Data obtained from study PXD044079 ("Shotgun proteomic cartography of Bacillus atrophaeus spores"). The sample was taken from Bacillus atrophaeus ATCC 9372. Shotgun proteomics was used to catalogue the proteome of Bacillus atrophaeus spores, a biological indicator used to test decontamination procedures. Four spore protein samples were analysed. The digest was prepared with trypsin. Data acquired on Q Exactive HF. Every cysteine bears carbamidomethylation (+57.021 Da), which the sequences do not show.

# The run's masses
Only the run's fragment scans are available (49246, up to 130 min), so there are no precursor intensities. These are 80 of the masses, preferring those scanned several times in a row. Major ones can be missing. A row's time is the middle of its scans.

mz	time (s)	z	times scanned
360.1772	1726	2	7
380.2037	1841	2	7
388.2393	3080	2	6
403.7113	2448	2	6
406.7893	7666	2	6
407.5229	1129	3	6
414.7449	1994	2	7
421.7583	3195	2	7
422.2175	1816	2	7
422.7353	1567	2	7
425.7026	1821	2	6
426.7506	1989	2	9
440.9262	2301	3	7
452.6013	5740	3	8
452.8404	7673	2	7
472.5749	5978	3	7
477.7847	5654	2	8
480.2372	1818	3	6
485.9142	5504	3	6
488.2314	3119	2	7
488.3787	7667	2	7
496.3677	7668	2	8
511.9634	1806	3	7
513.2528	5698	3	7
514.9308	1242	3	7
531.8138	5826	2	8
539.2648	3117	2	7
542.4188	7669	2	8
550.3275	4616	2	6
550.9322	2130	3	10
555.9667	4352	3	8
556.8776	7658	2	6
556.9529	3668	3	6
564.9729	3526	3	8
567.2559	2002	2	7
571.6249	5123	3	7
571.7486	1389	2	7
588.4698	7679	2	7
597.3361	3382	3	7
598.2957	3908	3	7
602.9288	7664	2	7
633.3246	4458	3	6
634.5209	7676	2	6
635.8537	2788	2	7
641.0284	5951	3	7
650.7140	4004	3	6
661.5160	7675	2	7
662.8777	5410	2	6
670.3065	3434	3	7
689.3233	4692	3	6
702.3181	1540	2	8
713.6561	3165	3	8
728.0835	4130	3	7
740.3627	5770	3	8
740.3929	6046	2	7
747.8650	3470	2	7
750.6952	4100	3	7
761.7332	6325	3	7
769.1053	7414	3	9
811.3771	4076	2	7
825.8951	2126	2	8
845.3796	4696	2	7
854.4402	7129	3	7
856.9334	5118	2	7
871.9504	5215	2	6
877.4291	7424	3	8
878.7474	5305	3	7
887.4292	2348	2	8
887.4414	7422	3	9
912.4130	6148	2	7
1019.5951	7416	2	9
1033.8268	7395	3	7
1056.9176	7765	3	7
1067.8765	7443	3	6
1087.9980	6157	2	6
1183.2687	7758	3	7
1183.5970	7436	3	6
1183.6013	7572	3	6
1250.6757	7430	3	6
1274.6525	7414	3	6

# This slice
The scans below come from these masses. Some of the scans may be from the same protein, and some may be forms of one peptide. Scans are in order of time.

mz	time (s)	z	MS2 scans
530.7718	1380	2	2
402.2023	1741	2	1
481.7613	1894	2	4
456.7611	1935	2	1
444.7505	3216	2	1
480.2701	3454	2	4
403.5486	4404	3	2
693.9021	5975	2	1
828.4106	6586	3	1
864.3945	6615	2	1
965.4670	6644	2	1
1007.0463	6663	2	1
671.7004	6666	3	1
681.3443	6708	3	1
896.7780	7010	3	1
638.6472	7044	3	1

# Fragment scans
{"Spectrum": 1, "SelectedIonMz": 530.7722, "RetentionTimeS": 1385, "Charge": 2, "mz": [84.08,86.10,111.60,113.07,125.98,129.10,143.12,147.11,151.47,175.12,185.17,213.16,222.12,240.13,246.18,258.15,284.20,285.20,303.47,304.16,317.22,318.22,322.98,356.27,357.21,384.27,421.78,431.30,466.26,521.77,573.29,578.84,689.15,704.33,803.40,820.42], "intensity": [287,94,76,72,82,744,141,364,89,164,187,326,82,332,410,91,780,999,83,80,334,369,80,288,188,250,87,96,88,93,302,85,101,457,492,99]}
Putative peptide: EKVMGFGHR (confidence 99%)
Annotated peaks:
* 803.40 = y7
* 704.33 = y6
* 240.13 = b2-H2O
* 573.29 = y5
* 84.08 = imm K-NH3
* 357.21 = b3
* 175.12 = y1
* 521.77 = prec-H2O++
* 258.15 = b2
* 466.26 = y8++

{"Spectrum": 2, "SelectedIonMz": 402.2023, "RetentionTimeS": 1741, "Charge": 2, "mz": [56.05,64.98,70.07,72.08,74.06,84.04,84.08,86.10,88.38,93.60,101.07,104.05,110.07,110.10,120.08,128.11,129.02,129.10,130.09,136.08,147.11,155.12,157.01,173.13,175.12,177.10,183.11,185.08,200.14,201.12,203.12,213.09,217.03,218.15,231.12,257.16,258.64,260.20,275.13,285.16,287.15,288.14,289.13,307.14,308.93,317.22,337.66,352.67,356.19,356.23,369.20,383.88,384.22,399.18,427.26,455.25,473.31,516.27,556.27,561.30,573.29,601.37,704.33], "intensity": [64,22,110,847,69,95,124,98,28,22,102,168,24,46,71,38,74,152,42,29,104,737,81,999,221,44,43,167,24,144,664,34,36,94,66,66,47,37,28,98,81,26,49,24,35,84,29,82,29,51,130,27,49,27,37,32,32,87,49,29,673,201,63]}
Compared with scan 1, this peptide measures about 257.14 Da lighter. Shared peaks include that scan's y1, y5 and y6.
Putative peptide: VMGFGHR (confidence 99%)
Annotated peaks:
* 72.08 = imm V
* 573.29 = y5
* 203.12 = a2
* 175.12 = y1
* 104.05 = imm M
* 369.20 = y3
* 516.27 = y4
* 352.67 = y6++
* 287.15 = y5++
* 120.08 = imm F
* 231.12 = b2
* 704.33 = y6
* 556.27 = y5-NH3
* 258.64 = y4++
* 399.18 = internal-GFGH
* 288.14 = b3
* 110.07 = imm H

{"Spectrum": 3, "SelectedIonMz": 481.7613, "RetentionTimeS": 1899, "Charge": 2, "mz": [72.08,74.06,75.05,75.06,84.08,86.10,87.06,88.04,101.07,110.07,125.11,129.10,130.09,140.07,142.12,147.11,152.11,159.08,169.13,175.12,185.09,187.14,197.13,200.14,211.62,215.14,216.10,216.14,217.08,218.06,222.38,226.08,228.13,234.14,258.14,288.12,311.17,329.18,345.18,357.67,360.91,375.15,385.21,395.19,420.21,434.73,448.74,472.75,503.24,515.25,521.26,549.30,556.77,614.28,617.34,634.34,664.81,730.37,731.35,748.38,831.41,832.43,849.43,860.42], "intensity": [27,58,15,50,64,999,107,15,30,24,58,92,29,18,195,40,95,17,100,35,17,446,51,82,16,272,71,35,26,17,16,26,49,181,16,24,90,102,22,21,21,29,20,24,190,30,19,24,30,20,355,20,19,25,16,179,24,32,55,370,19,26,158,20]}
Putative peptide: LTNLTGESK (confidence 99%)
Annotated peaks:
* 86.10 = imm L/I
* 187.14 = a2
* 748.38 = y7
* 521.26 = y5
* 215.14 = b2
* 420.21 = y4
* 234.14 = y2
* 634.34 = y6
* 849.43 = y8
* 87.06 = imm N
* 329.18 = b3
* 129.10 = y1-H2O
* 311.17 = b3-H2O
* 200.14 = internal-NL-CO
* 216.10 = internal-TN
* 84.08 = imm K-NH3
* 74.06 = imm T
* 731.35 = y7-NH3
* 197.13 = b2-H2O
* 228.13 = internal-NL
* 147.11 = y1
* 216.14 = y2-H2O
* 730.37 = y7-H2O
* 503.24 = y5-H2O
* 130.09 = y1-NH3
* 375.15 = internal-TGES
* 217.08 = internal-ES
* 288.12 = internal-TGE
* 472.75 = prec-H2O++
* 345.18 = y3-H2O
* 159.08 = internal-TG

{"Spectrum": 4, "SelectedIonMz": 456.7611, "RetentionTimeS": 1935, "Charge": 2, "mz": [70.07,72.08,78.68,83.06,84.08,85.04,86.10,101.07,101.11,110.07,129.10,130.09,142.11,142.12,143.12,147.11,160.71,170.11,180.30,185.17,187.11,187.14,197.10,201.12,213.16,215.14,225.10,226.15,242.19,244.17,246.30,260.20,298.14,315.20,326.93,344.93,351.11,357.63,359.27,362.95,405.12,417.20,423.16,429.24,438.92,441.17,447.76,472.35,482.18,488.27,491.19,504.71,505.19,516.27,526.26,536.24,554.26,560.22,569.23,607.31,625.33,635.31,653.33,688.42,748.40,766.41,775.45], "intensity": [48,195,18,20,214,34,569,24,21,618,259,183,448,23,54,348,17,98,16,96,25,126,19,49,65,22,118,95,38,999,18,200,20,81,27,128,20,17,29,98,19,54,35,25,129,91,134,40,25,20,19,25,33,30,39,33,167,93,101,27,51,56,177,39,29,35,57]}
Putative peptide: HSTDLVLK (confidence 99%)
Annotated peaks:
* 110.07 = imm H
* 86.10 = imm L/I
* 147.11 = y1
* 129.10 = y1-H2O
* 84.08 = imm K-NH3
* 260.20 = y2
* 72.08 = imm V
* 130.09 = y1-NH3
* 653.33 = b6
* 554.26 = b5
* 447.76 = prec-H2O++
* 225.10 = b2
* 185.17 = internal-LV-CO
* 441.17 = b4
* 213.16 = internal-LV
* 775.45 = y7
* 635.31 = b6-H2O
* 417.20 = internal-STDL
* 625.33 = a6
* 472.35 = y4
* 526.26 = a5
* 688.42 = y6
* 242.19 = y2-H2O
* 423.16 = b4-H2O
* 766.41 = b7
* 536.24 = b5-H2O
* 748.40 = b7-H2O
* 359.27 = y3
* 429.24 = internal-TDLV
* 101.11 = imm K
* 197.10 = a2

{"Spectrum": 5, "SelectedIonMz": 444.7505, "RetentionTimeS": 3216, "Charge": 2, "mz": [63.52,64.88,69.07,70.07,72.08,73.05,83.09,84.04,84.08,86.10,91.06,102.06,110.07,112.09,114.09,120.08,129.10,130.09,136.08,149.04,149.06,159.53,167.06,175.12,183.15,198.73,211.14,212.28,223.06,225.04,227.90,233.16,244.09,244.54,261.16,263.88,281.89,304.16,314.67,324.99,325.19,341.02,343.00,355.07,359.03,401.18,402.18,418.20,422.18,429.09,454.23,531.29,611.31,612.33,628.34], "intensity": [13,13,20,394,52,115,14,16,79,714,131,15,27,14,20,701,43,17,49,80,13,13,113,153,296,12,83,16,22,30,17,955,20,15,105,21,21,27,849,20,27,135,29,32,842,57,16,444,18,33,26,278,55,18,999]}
Putative peptide: FIPINER (confidence 99%)
Annotated peaks:
* 628.34 = y5
* 233.16 = a2
* 314.67 = y5++
* 86.10 = imm L/I
* 120.08 = imm F
* 418.20 = y3
* 70.07 = imm P
* 183.15 = internal-IP-CO
* 531.29 = y4
* 175.12 = y1
* 261.16 = b2
* 211.14 = internal-IP
* 401.18 = y3-NH3
* 611.31 = y5-NH3
* 325.19 = internal-PIN
* 304.16 = y2
* 454.23 = internal-PINE
* 244.09 = internal-NE
* 84.04 = imm E-H2O
* 102.06 = imm E
* 112.09 = imm R-NH3

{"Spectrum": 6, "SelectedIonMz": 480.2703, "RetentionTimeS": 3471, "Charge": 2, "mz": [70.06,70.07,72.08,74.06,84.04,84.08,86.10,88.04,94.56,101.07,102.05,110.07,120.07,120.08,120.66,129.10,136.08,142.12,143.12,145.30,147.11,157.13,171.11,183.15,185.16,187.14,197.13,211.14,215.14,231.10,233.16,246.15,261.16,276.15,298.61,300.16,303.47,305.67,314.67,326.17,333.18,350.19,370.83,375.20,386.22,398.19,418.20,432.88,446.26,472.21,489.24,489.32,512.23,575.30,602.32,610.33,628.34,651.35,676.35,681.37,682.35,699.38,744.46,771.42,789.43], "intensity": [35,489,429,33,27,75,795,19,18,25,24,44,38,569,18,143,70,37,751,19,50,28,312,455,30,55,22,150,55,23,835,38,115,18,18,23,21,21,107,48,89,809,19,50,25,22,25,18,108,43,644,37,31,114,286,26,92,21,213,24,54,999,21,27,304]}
Compared with scan 5, the neutral mass is about 71.04 Da heavier. Shared peaks include scan 5's b2. Moved by the same mass: that scan's y1 to 246.15 (y2 here), y2 to 375.20 (y3 here), y3 to 489.24 (y4 here), y4 to 602.32 (y5 here), y5 to 699.38 (y6 here).
Putative peptide: FIPINERA (confidence 99%)
Annotated peaks:
* 699.38 = y6
* 233.16 = a2
* 350.19 = y6++
* 86.10 = imm L/I
* 489.24 = y4
* 120.08 = imm F
* 70.07 = imm P
* 183.15 = internal-IP-CO
* 602.32 = y5
* 211.14 = internal-IP
* 261.16 = b2
* 682.35 = y6-NH3
* 375.20 = y3
* 472.21 = y4-NH3
* 246.15 = y2
* 84.04 = imm E-H2O
* 610.33 = internal-PINER
* 102.05 = imm E
* 681.37 = y6-H2O

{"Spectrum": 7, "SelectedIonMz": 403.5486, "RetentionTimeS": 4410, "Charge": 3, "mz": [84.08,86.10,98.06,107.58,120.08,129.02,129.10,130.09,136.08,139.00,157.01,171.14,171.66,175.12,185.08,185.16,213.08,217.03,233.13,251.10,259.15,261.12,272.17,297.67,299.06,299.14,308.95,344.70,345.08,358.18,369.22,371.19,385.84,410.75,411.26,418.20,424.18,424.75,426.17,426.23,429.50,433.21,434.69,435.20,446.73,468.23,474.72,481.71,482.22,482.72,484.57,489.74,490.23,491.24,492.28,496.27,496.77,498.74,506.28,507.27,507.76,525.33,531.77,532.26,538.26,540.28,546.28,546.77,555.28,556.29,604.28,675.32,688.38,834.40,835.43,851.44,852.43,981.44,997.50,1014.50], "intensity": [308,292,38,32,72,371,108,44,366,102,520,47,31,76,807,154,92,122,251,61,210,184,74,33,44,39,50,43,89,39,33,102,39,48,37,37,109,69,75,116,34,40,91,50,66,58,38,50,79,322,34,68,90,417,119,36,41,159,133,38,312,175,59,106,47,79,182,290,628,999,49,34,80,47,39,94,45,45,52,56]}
Putative peptide: unassigned

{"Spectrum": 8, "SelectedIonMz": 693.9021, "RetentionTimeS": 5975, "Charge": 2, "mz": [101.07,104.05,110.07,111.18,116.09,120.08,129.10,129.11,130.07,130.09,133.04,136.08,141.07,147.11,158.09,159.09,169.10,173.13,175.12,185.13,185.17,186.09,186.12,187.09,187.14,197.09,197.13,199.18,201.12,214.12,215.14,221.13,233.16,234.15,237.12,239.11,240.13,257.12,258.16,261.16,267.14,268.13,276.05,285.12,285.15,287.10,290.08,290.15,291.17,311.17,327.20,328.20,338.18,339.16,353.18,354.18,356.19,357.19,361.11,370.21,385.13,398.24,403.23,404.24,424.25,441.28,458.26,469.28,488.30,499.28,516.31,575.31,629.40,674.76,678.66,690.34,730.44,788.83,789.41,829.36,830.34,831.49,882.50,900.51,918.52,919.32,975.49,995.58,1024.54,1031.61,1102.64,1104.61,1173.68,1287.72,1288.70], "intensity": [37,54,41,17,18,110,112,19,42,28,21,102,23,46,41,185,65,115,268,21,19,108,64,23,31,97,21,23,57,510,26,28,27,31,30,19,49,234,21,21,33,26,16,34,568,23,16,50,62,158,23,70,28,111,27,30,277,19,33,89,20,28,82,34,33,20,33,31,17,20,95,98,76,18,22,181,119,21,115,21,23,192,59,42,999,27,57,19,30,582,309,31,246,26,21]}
Putative peptide: VNAAISTTLLLDR (confidence 99%)
Annotated peaks:
* 918.52 = y8
* 1031.61 = y9
* 285.15 = b3
* 214.12 = b2
* 1102.64 = y10
* 356.19 = b4
* 175.12 = y1
* 1173.68 = y11
* 257.12 = internal-NAA
* 831.49 = y7
* 730.44 = y6
* 173.13 = internal-IS-CO
* 339.16 = b4-NH3
* 186.09 = internal-NA
* 197.09 = b2-NH3
* 516.31 = y4
* 370.21 = internal-NAAI
* 403.23 = y3
* 629.40 = y5
* 328.20 = a4
* 186.12 = a2
* 201.12 = internal-IS
* 290.15 = y2
* 900.51 = y8-H2O
* 158.09 = y1-NH3
* 267.14 = b3-H2O
* 469.28 = b5
* 187.14 = internal-TL-CO
* 338.18 = b4-H2O
* 215.14 = internal-TL
* 268.13 = b3-NH3
* 1287.72 = y12
* 185.13 = internal-AI
* 197.13 = internal-TL-H2O
* 499.28 = y4-NH3
* 441.28 = a5
* 129.11 = imm R

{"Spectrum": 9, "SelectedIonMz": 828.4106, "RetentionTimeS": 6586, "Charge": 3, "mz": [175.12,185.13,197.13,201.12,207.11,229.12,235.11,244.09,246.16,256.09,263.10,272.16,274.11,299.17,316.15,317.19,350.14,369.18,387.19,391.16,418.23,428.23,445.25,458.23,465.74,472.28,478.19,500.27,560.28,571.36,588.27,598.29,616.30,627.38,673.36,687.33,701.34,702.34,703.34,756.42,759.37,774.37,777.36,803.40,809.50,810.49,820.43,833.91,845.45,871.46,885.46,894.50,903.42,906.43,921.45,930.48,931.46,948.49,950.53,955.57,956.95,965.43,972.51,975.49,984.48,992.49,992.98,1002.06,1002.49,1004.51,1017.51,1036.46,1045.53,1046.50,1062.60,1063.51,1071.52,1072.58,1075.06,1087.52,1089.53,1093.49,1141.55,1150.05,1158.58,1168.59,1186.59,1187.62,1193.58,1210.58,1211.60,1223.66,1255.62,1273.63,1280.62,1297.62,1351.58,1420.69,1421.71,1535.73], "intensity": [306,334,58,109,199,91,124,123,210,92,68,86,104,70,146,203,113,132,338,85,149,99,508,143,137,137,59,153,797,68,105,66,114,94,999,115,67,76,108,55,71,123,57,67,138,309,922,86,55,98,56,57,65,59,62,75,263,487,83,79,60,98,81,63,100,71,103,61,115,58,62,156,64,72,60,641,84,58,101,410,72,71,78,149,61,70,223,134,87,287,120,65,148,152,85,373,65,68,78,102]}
Putative peptide: ALSDIAGKESDVSFDQFLDQAAR (confidence 99%)
Annotated peaks:
* 673.36 = y6
* 820.43 = y7
* 560.28 = y5
* 1063.51 = y9
* 445.25 = y4
* 948.49 = y8
* 1087.52 = b11
* 1297.62 = y11
* 387.19 = b4
* 185.13 = b2
* 175.12 = y1
* 1210.58 = y10
* 931.46 = y8-NH3
* 1186.59 = b12
* 246.16 = y2
* 317.19 = y3
* 207.11 = internal-SF-CO
* 500.27 = b5
* 1273.63 = b13
* 1150.05 = y21++
* 1255.62 = b13-H2O
* 316.15 = internal-LSD
* 472.28 = a5
* 465.74 = y8-H2O++
* 369.18 = b4-H2O
* 235.11 = internal-SF
* 244.09 = internal-DQ
* 350.14 = internal-SFD
* 201.12 = internal-LS
* 992.98 = y18++ iso1
* 1535.73 = b15
* 428.23 = y4-NH3
* 229.12 = internal-DI
* 1193.58 = y10-NH3
* 272.16 = b3
* 391.16 = internal-FDQ
* 972.51 = b10
* 1141.55 = y21-NH3++
* 702.34 = b14-NH3++
* 930.48 = y8-H2O
* 1046.50 = y9-NH3
* 992.49 = y18++
* 759.37 = b15-H2O++
* 1168.59 = b12-H2O
* 263.10 = internal-FD
* 1420.69 = b14
* 803.40 = y7-NH3
* 956.95 = y17++
* 478.19 = internal-SFDQ
* 885.46 = b9
* 756.42 = b8

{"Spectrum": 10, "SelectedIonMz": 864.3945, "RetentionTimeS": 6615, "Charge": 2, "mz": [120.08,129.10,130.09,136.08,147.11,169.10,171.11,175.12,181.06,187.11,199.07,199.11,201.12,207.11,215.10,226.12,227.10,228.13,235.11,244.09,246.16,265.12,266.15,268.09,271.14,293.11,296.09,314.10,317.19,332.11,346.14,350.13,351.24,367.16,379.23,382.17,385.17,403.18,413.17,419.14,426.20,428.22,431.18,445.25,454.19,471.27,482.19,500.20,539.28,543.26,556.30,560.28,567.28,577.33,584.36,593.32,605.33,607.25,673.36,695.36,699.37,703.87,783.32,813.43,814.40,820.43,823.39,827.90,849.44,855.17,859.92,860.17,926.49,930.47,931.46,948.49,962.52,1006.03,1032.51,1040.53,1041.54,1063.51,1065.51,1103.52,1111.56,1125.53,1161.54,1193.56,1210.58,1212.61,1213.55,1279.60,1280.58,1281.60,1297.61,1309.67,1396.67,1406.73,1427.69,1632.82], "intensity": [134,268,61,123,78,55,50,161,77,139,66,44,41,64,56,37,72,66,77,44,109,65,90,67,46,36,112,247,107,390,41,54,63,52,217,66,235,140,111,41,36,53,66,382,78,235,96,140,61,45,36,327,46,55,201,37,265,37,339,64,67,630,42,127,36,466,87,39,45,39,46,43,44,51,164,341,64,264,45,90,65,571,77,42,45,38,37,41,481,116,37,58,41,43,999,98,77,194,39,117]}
Compared with scan 9, the neutral mass is about 755.44 Da lighter. Shared peaks include scan 9's y4, y5, y6, y7, y8, y9, y10 and y11.
Putative peptide: ESDVSFDQFLDQAAR (confidence 99%)
Annotated peaks:
* 1297.61 = y11
* 1063.51 = y9
* 1210.58 = y10
* 820.43 = y7
* 332.11 = b3
* 445.25 = y4
* 948.49 = y8
* 673.36 = y6
* 560.28 = y5
* 314.10 = b3-H2O
* 931.46 = y8-NH3
* 175.12 = y1
* 403.18 = a4
* 500.20 = b5-H2O
* 187.11 = internal-VS
* 120.08 = imm F
* 413.17 = b4-H2O
* 246.16 = y2
* 235.11 = internal-SF
* 199.07 = b2-H2O
* 431.18 = b4
* 207.11 = internal-SF-CO
* 1279.60 = y11-H2O
* 215.10 = internal-DV
* 169.10 = internal-VS-H2O
* 350.13 = internal-SFD
* 428.22 = y4-NH3
* 930.47 = y8-H2O
* 271.14 = internal-QAA
* 244.09 = internal-DQ
* 1193.56 = y10-NH3
* 1280.58 = y11-NH3

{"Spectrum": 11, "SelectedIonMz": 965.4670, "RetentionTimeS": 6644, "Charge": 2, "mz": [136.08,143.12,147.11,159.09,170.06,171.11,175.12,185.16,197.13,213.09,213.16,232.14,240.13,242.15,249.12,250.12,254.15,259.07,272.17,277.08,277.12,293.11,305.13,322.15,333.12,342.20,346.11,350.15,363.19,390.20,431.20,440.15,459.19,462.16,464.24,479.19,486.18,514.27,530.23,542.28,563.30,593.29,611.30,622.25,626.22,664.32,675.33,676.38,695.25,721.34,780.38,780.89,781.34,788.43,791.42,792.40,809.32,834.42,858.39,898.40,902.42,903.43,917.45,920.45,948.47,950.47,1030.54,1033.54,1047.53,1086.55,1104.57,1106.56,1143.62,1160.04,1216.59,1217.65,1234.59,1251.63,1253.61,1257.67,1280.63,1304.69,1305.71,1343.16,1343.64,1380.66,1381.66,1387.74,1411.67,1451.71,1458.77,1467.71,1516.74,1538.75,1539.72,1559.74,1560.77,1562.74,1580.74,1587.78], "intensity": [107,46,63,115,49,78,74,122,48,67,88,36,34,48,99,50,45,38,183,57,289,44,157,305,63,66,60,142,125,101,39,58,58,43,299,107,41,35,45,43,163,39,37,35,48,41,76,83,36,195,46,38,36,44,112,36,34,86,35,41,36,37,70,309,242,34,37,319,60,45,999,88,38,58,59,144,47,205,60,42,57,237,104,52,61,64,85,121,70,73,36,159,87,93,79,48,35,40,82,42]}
Putative peptide: WYEM(ox)SIAIEDIVTSEK (confidence 90%)
Annotated peaks:
* 1104.57 = y10
* 1033.54 = y9
* 920.45 = y8
* 322.15 = a2
* 464.24 = y4
* 1304.69 = y12
* 563.30 = y5
* 1217.65 = y11
* 350.15 = b2
* 363.19 = y3
* 185.16 = internal-IV-CO
* 159.09 = imm W
* 791.42 = y7
* 479.19 = b3
* 136.08 = imm Y
* 213.16 = internal-IV
* 676.38 = y6
* 1580.74 = y14
* 1451.71 = y13
* 147.11 = y1
* 440.15 = internal-YEM(ox)
* 277.08 = internal-EM(ox)
* 626.22 = b4
* 1086.55 = y10-H2O
* 293.11 = internal-YE
* 1562.74 = y14-H2O
* 259.07 = internal-EM(ox)-H2O
* 903.43 = y8-NH3
* 695.25 = b5-H2O

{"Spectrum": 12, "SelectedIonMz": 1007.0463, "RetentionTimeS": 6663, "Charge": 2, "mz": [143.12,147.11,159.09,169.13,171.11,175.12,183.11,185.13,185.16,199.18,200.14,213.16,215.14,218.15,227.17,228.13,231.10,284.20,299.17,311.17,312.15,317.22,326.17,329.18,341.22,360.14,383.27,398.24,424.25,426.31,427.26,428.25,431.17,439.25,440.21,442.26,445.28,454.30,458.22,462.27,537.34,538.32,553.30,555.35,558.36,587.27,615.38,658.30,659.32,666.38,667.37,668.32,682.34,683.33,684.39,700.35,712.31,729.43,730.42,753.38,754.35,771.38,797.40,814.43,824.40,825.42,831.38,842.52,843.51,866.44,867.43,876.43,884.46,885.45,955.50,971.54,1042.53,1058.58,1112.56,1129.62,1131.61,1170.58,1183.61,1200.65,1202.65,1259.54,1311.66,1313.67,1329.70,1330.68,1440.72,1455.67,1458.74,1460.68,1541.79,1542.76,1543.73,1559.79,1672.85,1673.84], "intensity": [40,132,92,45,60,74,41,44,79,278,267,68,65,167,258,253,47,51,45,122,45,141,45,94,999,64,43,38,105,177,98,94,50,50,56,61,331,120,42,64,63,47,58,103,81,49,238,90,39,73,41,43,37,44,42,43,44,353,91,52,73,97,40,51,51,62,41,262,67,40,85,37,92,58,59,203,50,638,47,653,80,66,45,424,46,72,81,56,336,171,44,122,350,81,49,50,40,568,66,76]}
Putative peptide: LINITEEAASELNGIQVAK (confidence 99%)
Annotated peaks:
* 341.22 = b3
* 1129.62 = y11
* 1058.58 = y10
* 1559.79 = y15
* 1200.65 = y12
* 1458.74 = y14
* 1329.70 = y13
* 445.28 = y4
* 199.18 = a2
* 200.14 = y2-H2O
* 227.17 = b2
* 228.13 = internal-IN
* 615.38 = y6
* 971.54 = y9
* 426.31 = a4
* 218.15 = y2
* 317.22 = y3
* 147.11 = y1
* 311.17 = internal-NIT-H2O
* 454.30 = b4
* 555.35 = b5
* 427.26 = y4-H2O
* 771.38 = y15-H2O++
* 428.25 = y4-NH3
* 329.18 = internal-NIT
* 884.46 = b8
* 867.43 = b8-NH3
* 558.36 = y5
* 666.38 = b6-H2O
* 215.14 = internal-IT
* 360.14 = internal-TEE
* 537.34 = b5-H2O
* 442.26 = internal-INIT
* 171.11 = internal-GI
* 955.50 = b9
* 885.45 = y17-NH3++
* 431.17 = internal-TEEA
* 1542.76 = y15-NH3
* 1042.53 = b10
* 1541.79 = y15-H2O
* 231.10 = internal-TE
* 538.32 = b5-NH3
* 299.17 = internal-GIQ
* 1440.72 = y14-H2O
* 684.39 = b6
* 458.22 = internal-NITE
* 143.12 = internal-GI-CO

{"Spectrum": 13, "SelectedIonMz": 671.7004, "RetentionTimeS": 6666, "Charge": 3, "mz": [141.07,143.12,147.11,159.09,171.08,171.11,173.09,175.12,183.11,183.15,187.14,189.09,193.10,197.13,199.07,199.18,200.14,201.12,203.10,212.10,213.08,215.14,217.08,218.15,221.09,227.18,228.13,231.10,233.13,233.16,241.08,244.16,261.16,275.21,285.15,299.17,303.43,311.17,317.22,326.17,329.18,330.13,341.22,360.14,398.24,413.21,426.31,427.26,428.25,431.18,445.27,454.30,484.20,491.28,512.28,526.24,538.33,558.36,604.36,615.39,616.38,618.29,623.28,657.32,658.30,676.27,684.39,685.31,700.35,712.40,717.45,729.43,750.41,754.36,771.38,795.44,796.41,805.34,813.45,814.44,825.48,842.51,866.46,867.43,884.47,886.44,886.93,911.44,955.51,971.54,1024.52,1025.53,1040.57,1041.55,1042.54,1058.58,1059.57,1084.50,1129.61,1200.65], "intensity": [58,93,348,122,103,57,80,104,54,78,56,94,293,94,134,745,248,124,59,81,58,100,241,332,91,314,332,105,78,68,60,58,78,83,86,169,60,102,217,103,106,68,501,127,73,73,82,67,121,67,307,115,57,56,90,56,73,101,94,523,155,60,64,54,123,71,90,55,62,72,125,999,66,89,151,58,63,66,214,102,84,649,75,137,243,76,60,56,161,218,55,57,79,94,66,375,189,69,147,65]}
Same neutral mass as scan 12, in a different charge state and at about the same time. The peaks in common include scan 12's y3, y4, y5, y6, y9, y10, y11 and y12.
Putative peptide: LINITEEAASELNGIQVAK (confidence 99%)
Annotated peaks:
* 729.43 = y7
* 199.18 = a2
* 842.51 = y8
* 615.39 = y6
* 341.22 = b3
* 1058.58 = y10
* 147.11 = y1
* 218.15 = y2
* 228.13 = internal-IN
* 227.18 = b2
* 445.27 = y4
* 200.14 = y2-H2O
* 884.47 = b8
* 217.08 = internal-SE
* 971.54 = y9
* 317.22 = y3
* 813.45 = b7
* 299.17 = internal-GIQ
* 955.51 = b9
* 771.38 = y15-H2O++
* 1129.61 = y11
* 867.43 = b8-NH3
* 199.07 = internal-SE-H2O
* 360.14 = internal-TEE
* 201.12 = y2-NH3
* 428.25 = y4-NH3
* 454.30 = b4
* 329.18 = internal-NIT
* 231.10 = internal-TE
* 311.17 = internal-NIT-H2O
* 558.36 = y5
* 215.14 = internal-IT
* 189.09 = internal-SE-CO
* 197.13 = internal-IT-H2O
* 1041.55 = y10-NH3
* 143.12 = internal-GI-CO
* 684.39 = b6
* 285.15 = internal-LNG
* 825.48 = y8-NH3
* 426.31 = a4
* 1040.57 = y10-H2O
* 866.46 = b8-H2O
* 538.33 = b5-NH3
* 398.24 = internal-LNGI
* 413.21 = internal-NGIQ
* 712.40 = y7-NH3
* 330.13 = internal-EEA
* 431.18 = internal-TEEA
* 427.26 = y4-H2O
* 1042.54 = b10
* 1200.65 = y12
* 796.41 = b7-NH3
* 203.10 = internal-TE-CO
* 213.08 = internal-TE-H2O
* 795.44 = b7-H2O
* 1025.53 = b10-NH3
* 171.11 = internal-GI
* 187.14 = internal-IT-CO
* 1024.52 = b10-H2O

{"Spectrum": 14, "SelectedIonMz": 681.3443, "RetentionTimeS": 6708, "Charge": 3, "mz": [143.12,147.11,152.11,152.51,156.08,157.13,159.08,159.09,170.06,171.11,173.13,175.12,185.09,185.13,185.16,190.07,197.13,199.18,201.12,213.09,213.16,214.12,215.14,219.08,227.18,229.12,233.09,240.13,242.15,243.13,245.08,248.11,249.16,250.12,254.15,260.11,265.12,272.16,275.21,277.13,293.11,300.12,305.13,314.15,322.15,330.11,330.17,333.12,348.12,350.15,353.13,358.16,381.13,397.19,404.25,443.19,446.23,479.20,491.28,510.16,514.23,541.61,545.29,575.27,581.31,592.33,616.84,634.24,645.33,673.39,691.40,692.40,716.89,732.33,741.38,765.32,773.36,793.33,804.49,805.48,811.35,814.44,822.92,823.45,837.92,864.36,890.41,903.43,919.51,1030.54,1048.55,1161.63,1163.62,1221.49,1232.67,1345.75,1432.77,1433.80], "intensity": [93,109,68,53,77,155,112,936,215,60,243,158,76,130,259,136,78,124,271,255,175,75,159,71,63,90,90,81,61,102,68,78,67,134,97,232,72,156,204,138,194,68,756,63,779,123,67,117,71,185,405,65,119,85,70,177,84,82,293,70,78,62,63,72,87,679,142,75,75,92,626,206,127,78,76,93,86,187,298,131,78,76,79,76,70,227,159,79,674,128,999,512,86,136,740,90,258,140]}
Relative to scan 11, this peptide measures about 112.09 Da heavier. The peaks in common include scan 11's b2, b3 and y1.
Putative peptide: WYEMSIAIEDIVTSEKK (confidence 99%)
Annotated peaks:
* 1048.55 = y9
* 159.09 = imm W
* 322.15 = a2
* 1232.67 = y11
* 592.33 = y5
* 919.51 = y8
* 691.40 = y6
* 1161.63 = y10
* 804.49 = y7
* 491.28 = y4
* 201.12 = internal-SI
* 185.16 = internal-IV-CO
* 1432.77 = y13
* 173.13 = internal-SI-CO
* 275.21 = y2
* 293.11 = internal-YE
* 350.15 = b2
* 213.16 = internal-IV
* 215.14 = internal-IE-CO
* 272.16 = internal-SIA
* 157.13 = internal-IA-CO
* 616.84 = y11++
* 185.13 = internal-IA
* 1030.54 = y9-H2O
* 716.89 = y13++
* 330.11 = internal-EMS-H2O
* 147.11 = y1
* 243.13 = internal-IE
* 254.15 = internal-SIA-H2O
* 673.39 = y12++
* 1345.75 = y12
* 229.12 = internal-DI
* 581.31 = y10++
* 446.23 = internal-TSEK
* 479.20 = b3
* 265.12 = internal-YE-CO
* 348.12 = internal-EMS
* 219.08 = internal-MS
* 404.25 = y3
* 837.92 = y15-H2O++
* 245.08 = internal-ED
* 358.16 = internal-IED

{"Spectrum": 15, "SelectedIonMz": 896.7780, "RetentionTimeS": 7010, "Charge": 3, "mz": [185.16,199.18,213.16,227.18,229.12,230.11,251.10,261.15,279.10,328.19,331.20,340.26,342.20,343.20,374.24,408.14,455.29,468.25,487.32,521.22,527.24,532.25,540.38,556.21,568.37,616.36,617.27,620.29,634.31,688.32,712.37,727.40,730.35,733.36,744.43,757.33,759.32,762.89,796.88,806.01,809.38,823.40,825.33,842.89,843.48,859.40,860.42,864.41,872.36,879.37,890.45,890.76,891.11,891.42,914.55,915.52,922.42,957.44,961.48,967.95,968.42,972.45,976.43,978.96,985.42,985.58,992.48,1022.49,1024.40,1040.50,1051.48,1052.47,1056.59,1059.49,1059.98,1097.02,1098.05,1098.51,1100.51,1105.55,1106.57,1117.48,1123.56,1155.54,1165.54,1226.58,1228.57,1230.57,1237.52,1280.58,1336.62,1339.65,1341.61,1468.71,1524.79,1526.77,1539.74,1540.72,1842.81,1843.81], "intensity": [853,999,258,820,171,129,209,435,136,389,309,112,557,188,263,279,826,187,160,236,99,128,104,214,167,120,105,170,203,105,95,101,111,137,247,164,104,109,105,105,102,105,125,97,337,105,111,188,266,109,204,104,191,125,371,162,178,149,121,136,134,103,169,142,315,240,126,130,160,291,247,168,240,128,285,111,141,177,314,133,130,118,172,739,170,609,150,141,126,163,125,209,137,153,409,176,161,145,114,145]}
Putative peptide: LVDYELIDSTAELAGILDCEHPSK (confidence 99%)
Annotated peaks:
* 185.16 = a2
* 1155.54 = y10
* 1226.58 = y11
* 342.20 = internal-LID
* 328.19 = b3
* 985.42 = y8
* 331.20 = y3
* 408.14 = internal-DYE
* 872.36 = y7
* 213.16 = b2
* 521.22 = internal-DYEL
* 1339.65 = y12
* 891.11 = prec-NH3+++
* 864.41 = y16++
* 468.25 = y4
* 1098.51 = y9
* 620.29 = b5
* 757.33 = y6
* 1539.74 = y14
* 1468.71 = y13
* 968.42 = y8-NH3
* 961.48 = b8
* 890.76 = prec-H2O+++

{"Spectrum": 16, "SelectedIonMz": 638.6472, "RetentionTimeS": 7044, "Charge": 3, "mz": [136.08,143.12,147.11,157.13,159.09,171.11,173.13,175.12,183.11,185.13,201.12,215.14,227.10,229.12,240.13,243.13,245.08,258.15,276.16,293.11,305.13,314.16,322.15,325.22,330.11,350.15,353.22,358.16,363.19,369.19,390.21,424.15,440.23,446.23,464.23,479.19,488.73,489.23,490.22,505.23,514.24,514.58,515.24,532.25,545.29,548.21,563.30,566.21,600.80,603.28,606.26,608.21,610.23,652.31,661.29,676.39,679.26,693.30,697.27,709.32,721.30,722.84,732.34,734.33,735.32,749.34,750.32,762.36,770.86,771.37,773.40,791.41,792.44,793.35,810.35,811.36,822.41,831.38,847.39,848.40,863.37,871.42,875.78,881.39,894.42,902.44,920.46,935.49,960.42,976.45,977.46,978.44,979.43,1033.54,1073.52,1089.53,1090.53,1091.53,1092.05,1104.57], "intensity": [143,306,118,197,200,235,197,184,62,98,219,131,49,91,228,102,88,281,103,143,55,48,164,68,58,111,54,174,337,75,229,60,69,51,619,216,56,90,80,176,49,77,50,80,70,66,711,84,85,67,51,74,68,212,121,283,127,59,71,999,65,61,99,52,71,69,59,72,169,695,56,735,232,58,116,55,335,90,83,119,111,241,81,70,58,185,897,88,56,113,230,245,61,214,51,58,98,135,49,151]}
Compared with scan 11, the neutral mass is about 16.00 Da lighter. Shared peaks include that scan's y3, y4, y5, y6, y7, y8, y9 and y10. Shifted by that mass: scan 11's b4 to 610.23.
Putative peptide: WYEMSIAIEDIVTSEK (confidence 99%)
Annotated peaks:
* 920.46 = y8
* 791.41 = y7
* 563.30 = y5
* 464.23 = y4
* 363.19 = y3
* 676.39 = y6
* 258.15 = y2-H2O
* 479.19 = b3
* 1033.54 = y9
* 159.09 = imm W
* 902.44 = y8-H2O
* 358.16 = internal-IED
* 322.15 = a2
* 1104.57 = y10
* 136.08 = imm Y
* 147.11 = y1
* 810.35 = b6
* 976.45 = b8-H2O
* 863.37 = b7-H2O
* 350.15 = b2
* 276.16 = y2
* 697.27 = b5
* 881.39 = b7
* 545.29 = y5-H2O
* 610.23 = b4
* 424.15 = internal-YEM
* 773.40 = y7-H2O
* 446.23 = y4-H2O

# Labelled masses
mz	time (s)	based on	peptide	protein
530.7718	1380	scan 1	EKVMGFGHR	Citrate synthase (A0ABM5LZZ4)
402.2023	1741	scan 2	VMGFGHR	Citrate synthase (A0ABM5LZZ4)
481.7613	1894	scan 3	LTNLTGESK	Citrate synthase (A0ABM5LZZ4)
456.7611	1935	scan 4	HSTDLVLK	mtnN
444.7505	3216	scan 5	FIPINER	Citrate synthase (A0ABM5LZZ4)
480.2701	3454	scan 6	FIPINERA	Citrate synthase (A0ABM5LZZ4)
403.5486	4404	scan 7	unassigned	-
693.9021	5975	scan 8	VNAAISTTLLLDR	mtnN
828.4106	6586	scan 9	ALSDIAGKESDVSFDQFLDQAAR	mtnN
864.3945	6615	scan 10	ESDVSFDQFLDQAAR	mtnN
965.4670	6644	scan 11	WYEM(ox)SIAIEDIVTSEK	Citrate synthase (A0ABM5LZZ4)
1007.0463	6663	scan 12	LINITEEAASELNGIQVAK	mtnN
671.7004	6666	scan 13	LINITEEAASELNGIQVAK	mtnN
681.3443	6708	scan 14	WYEMSIAIEDIVTSEKK	Citrate synthase (A0ABM5LZZ4)
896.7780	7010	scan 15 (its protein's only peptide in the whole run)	LVDYELIDSTAELAGILDCEHPSK	Transcriptional regulator (GntR family) protein (A0ABM5M1K2) (rests on one peptide)
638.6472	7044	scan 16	WYEMSIAIEDIVTSEK	Citrate synthase (A0ABM5LZZ4)

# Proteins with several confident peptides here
- Scans 1, 2, 3, 5, 6, 11, 14 and 16: 7 peptides of Citrate synthase (BATR1942_12355, A0ABM5LZZ4). These scans cover residues 250-258, 277-302 and 365-372 of its 372 residues.
- Scans 4, 8, 9, 10, 12 and 13: 5 peptides of 5'-methylthioadenosine/S-adenosylhomocysteine nucleosidase (mtnN, A0ABM5LZJ8). These scans cover residues 53-65, 125-143 and 195-225 of its 231 residues.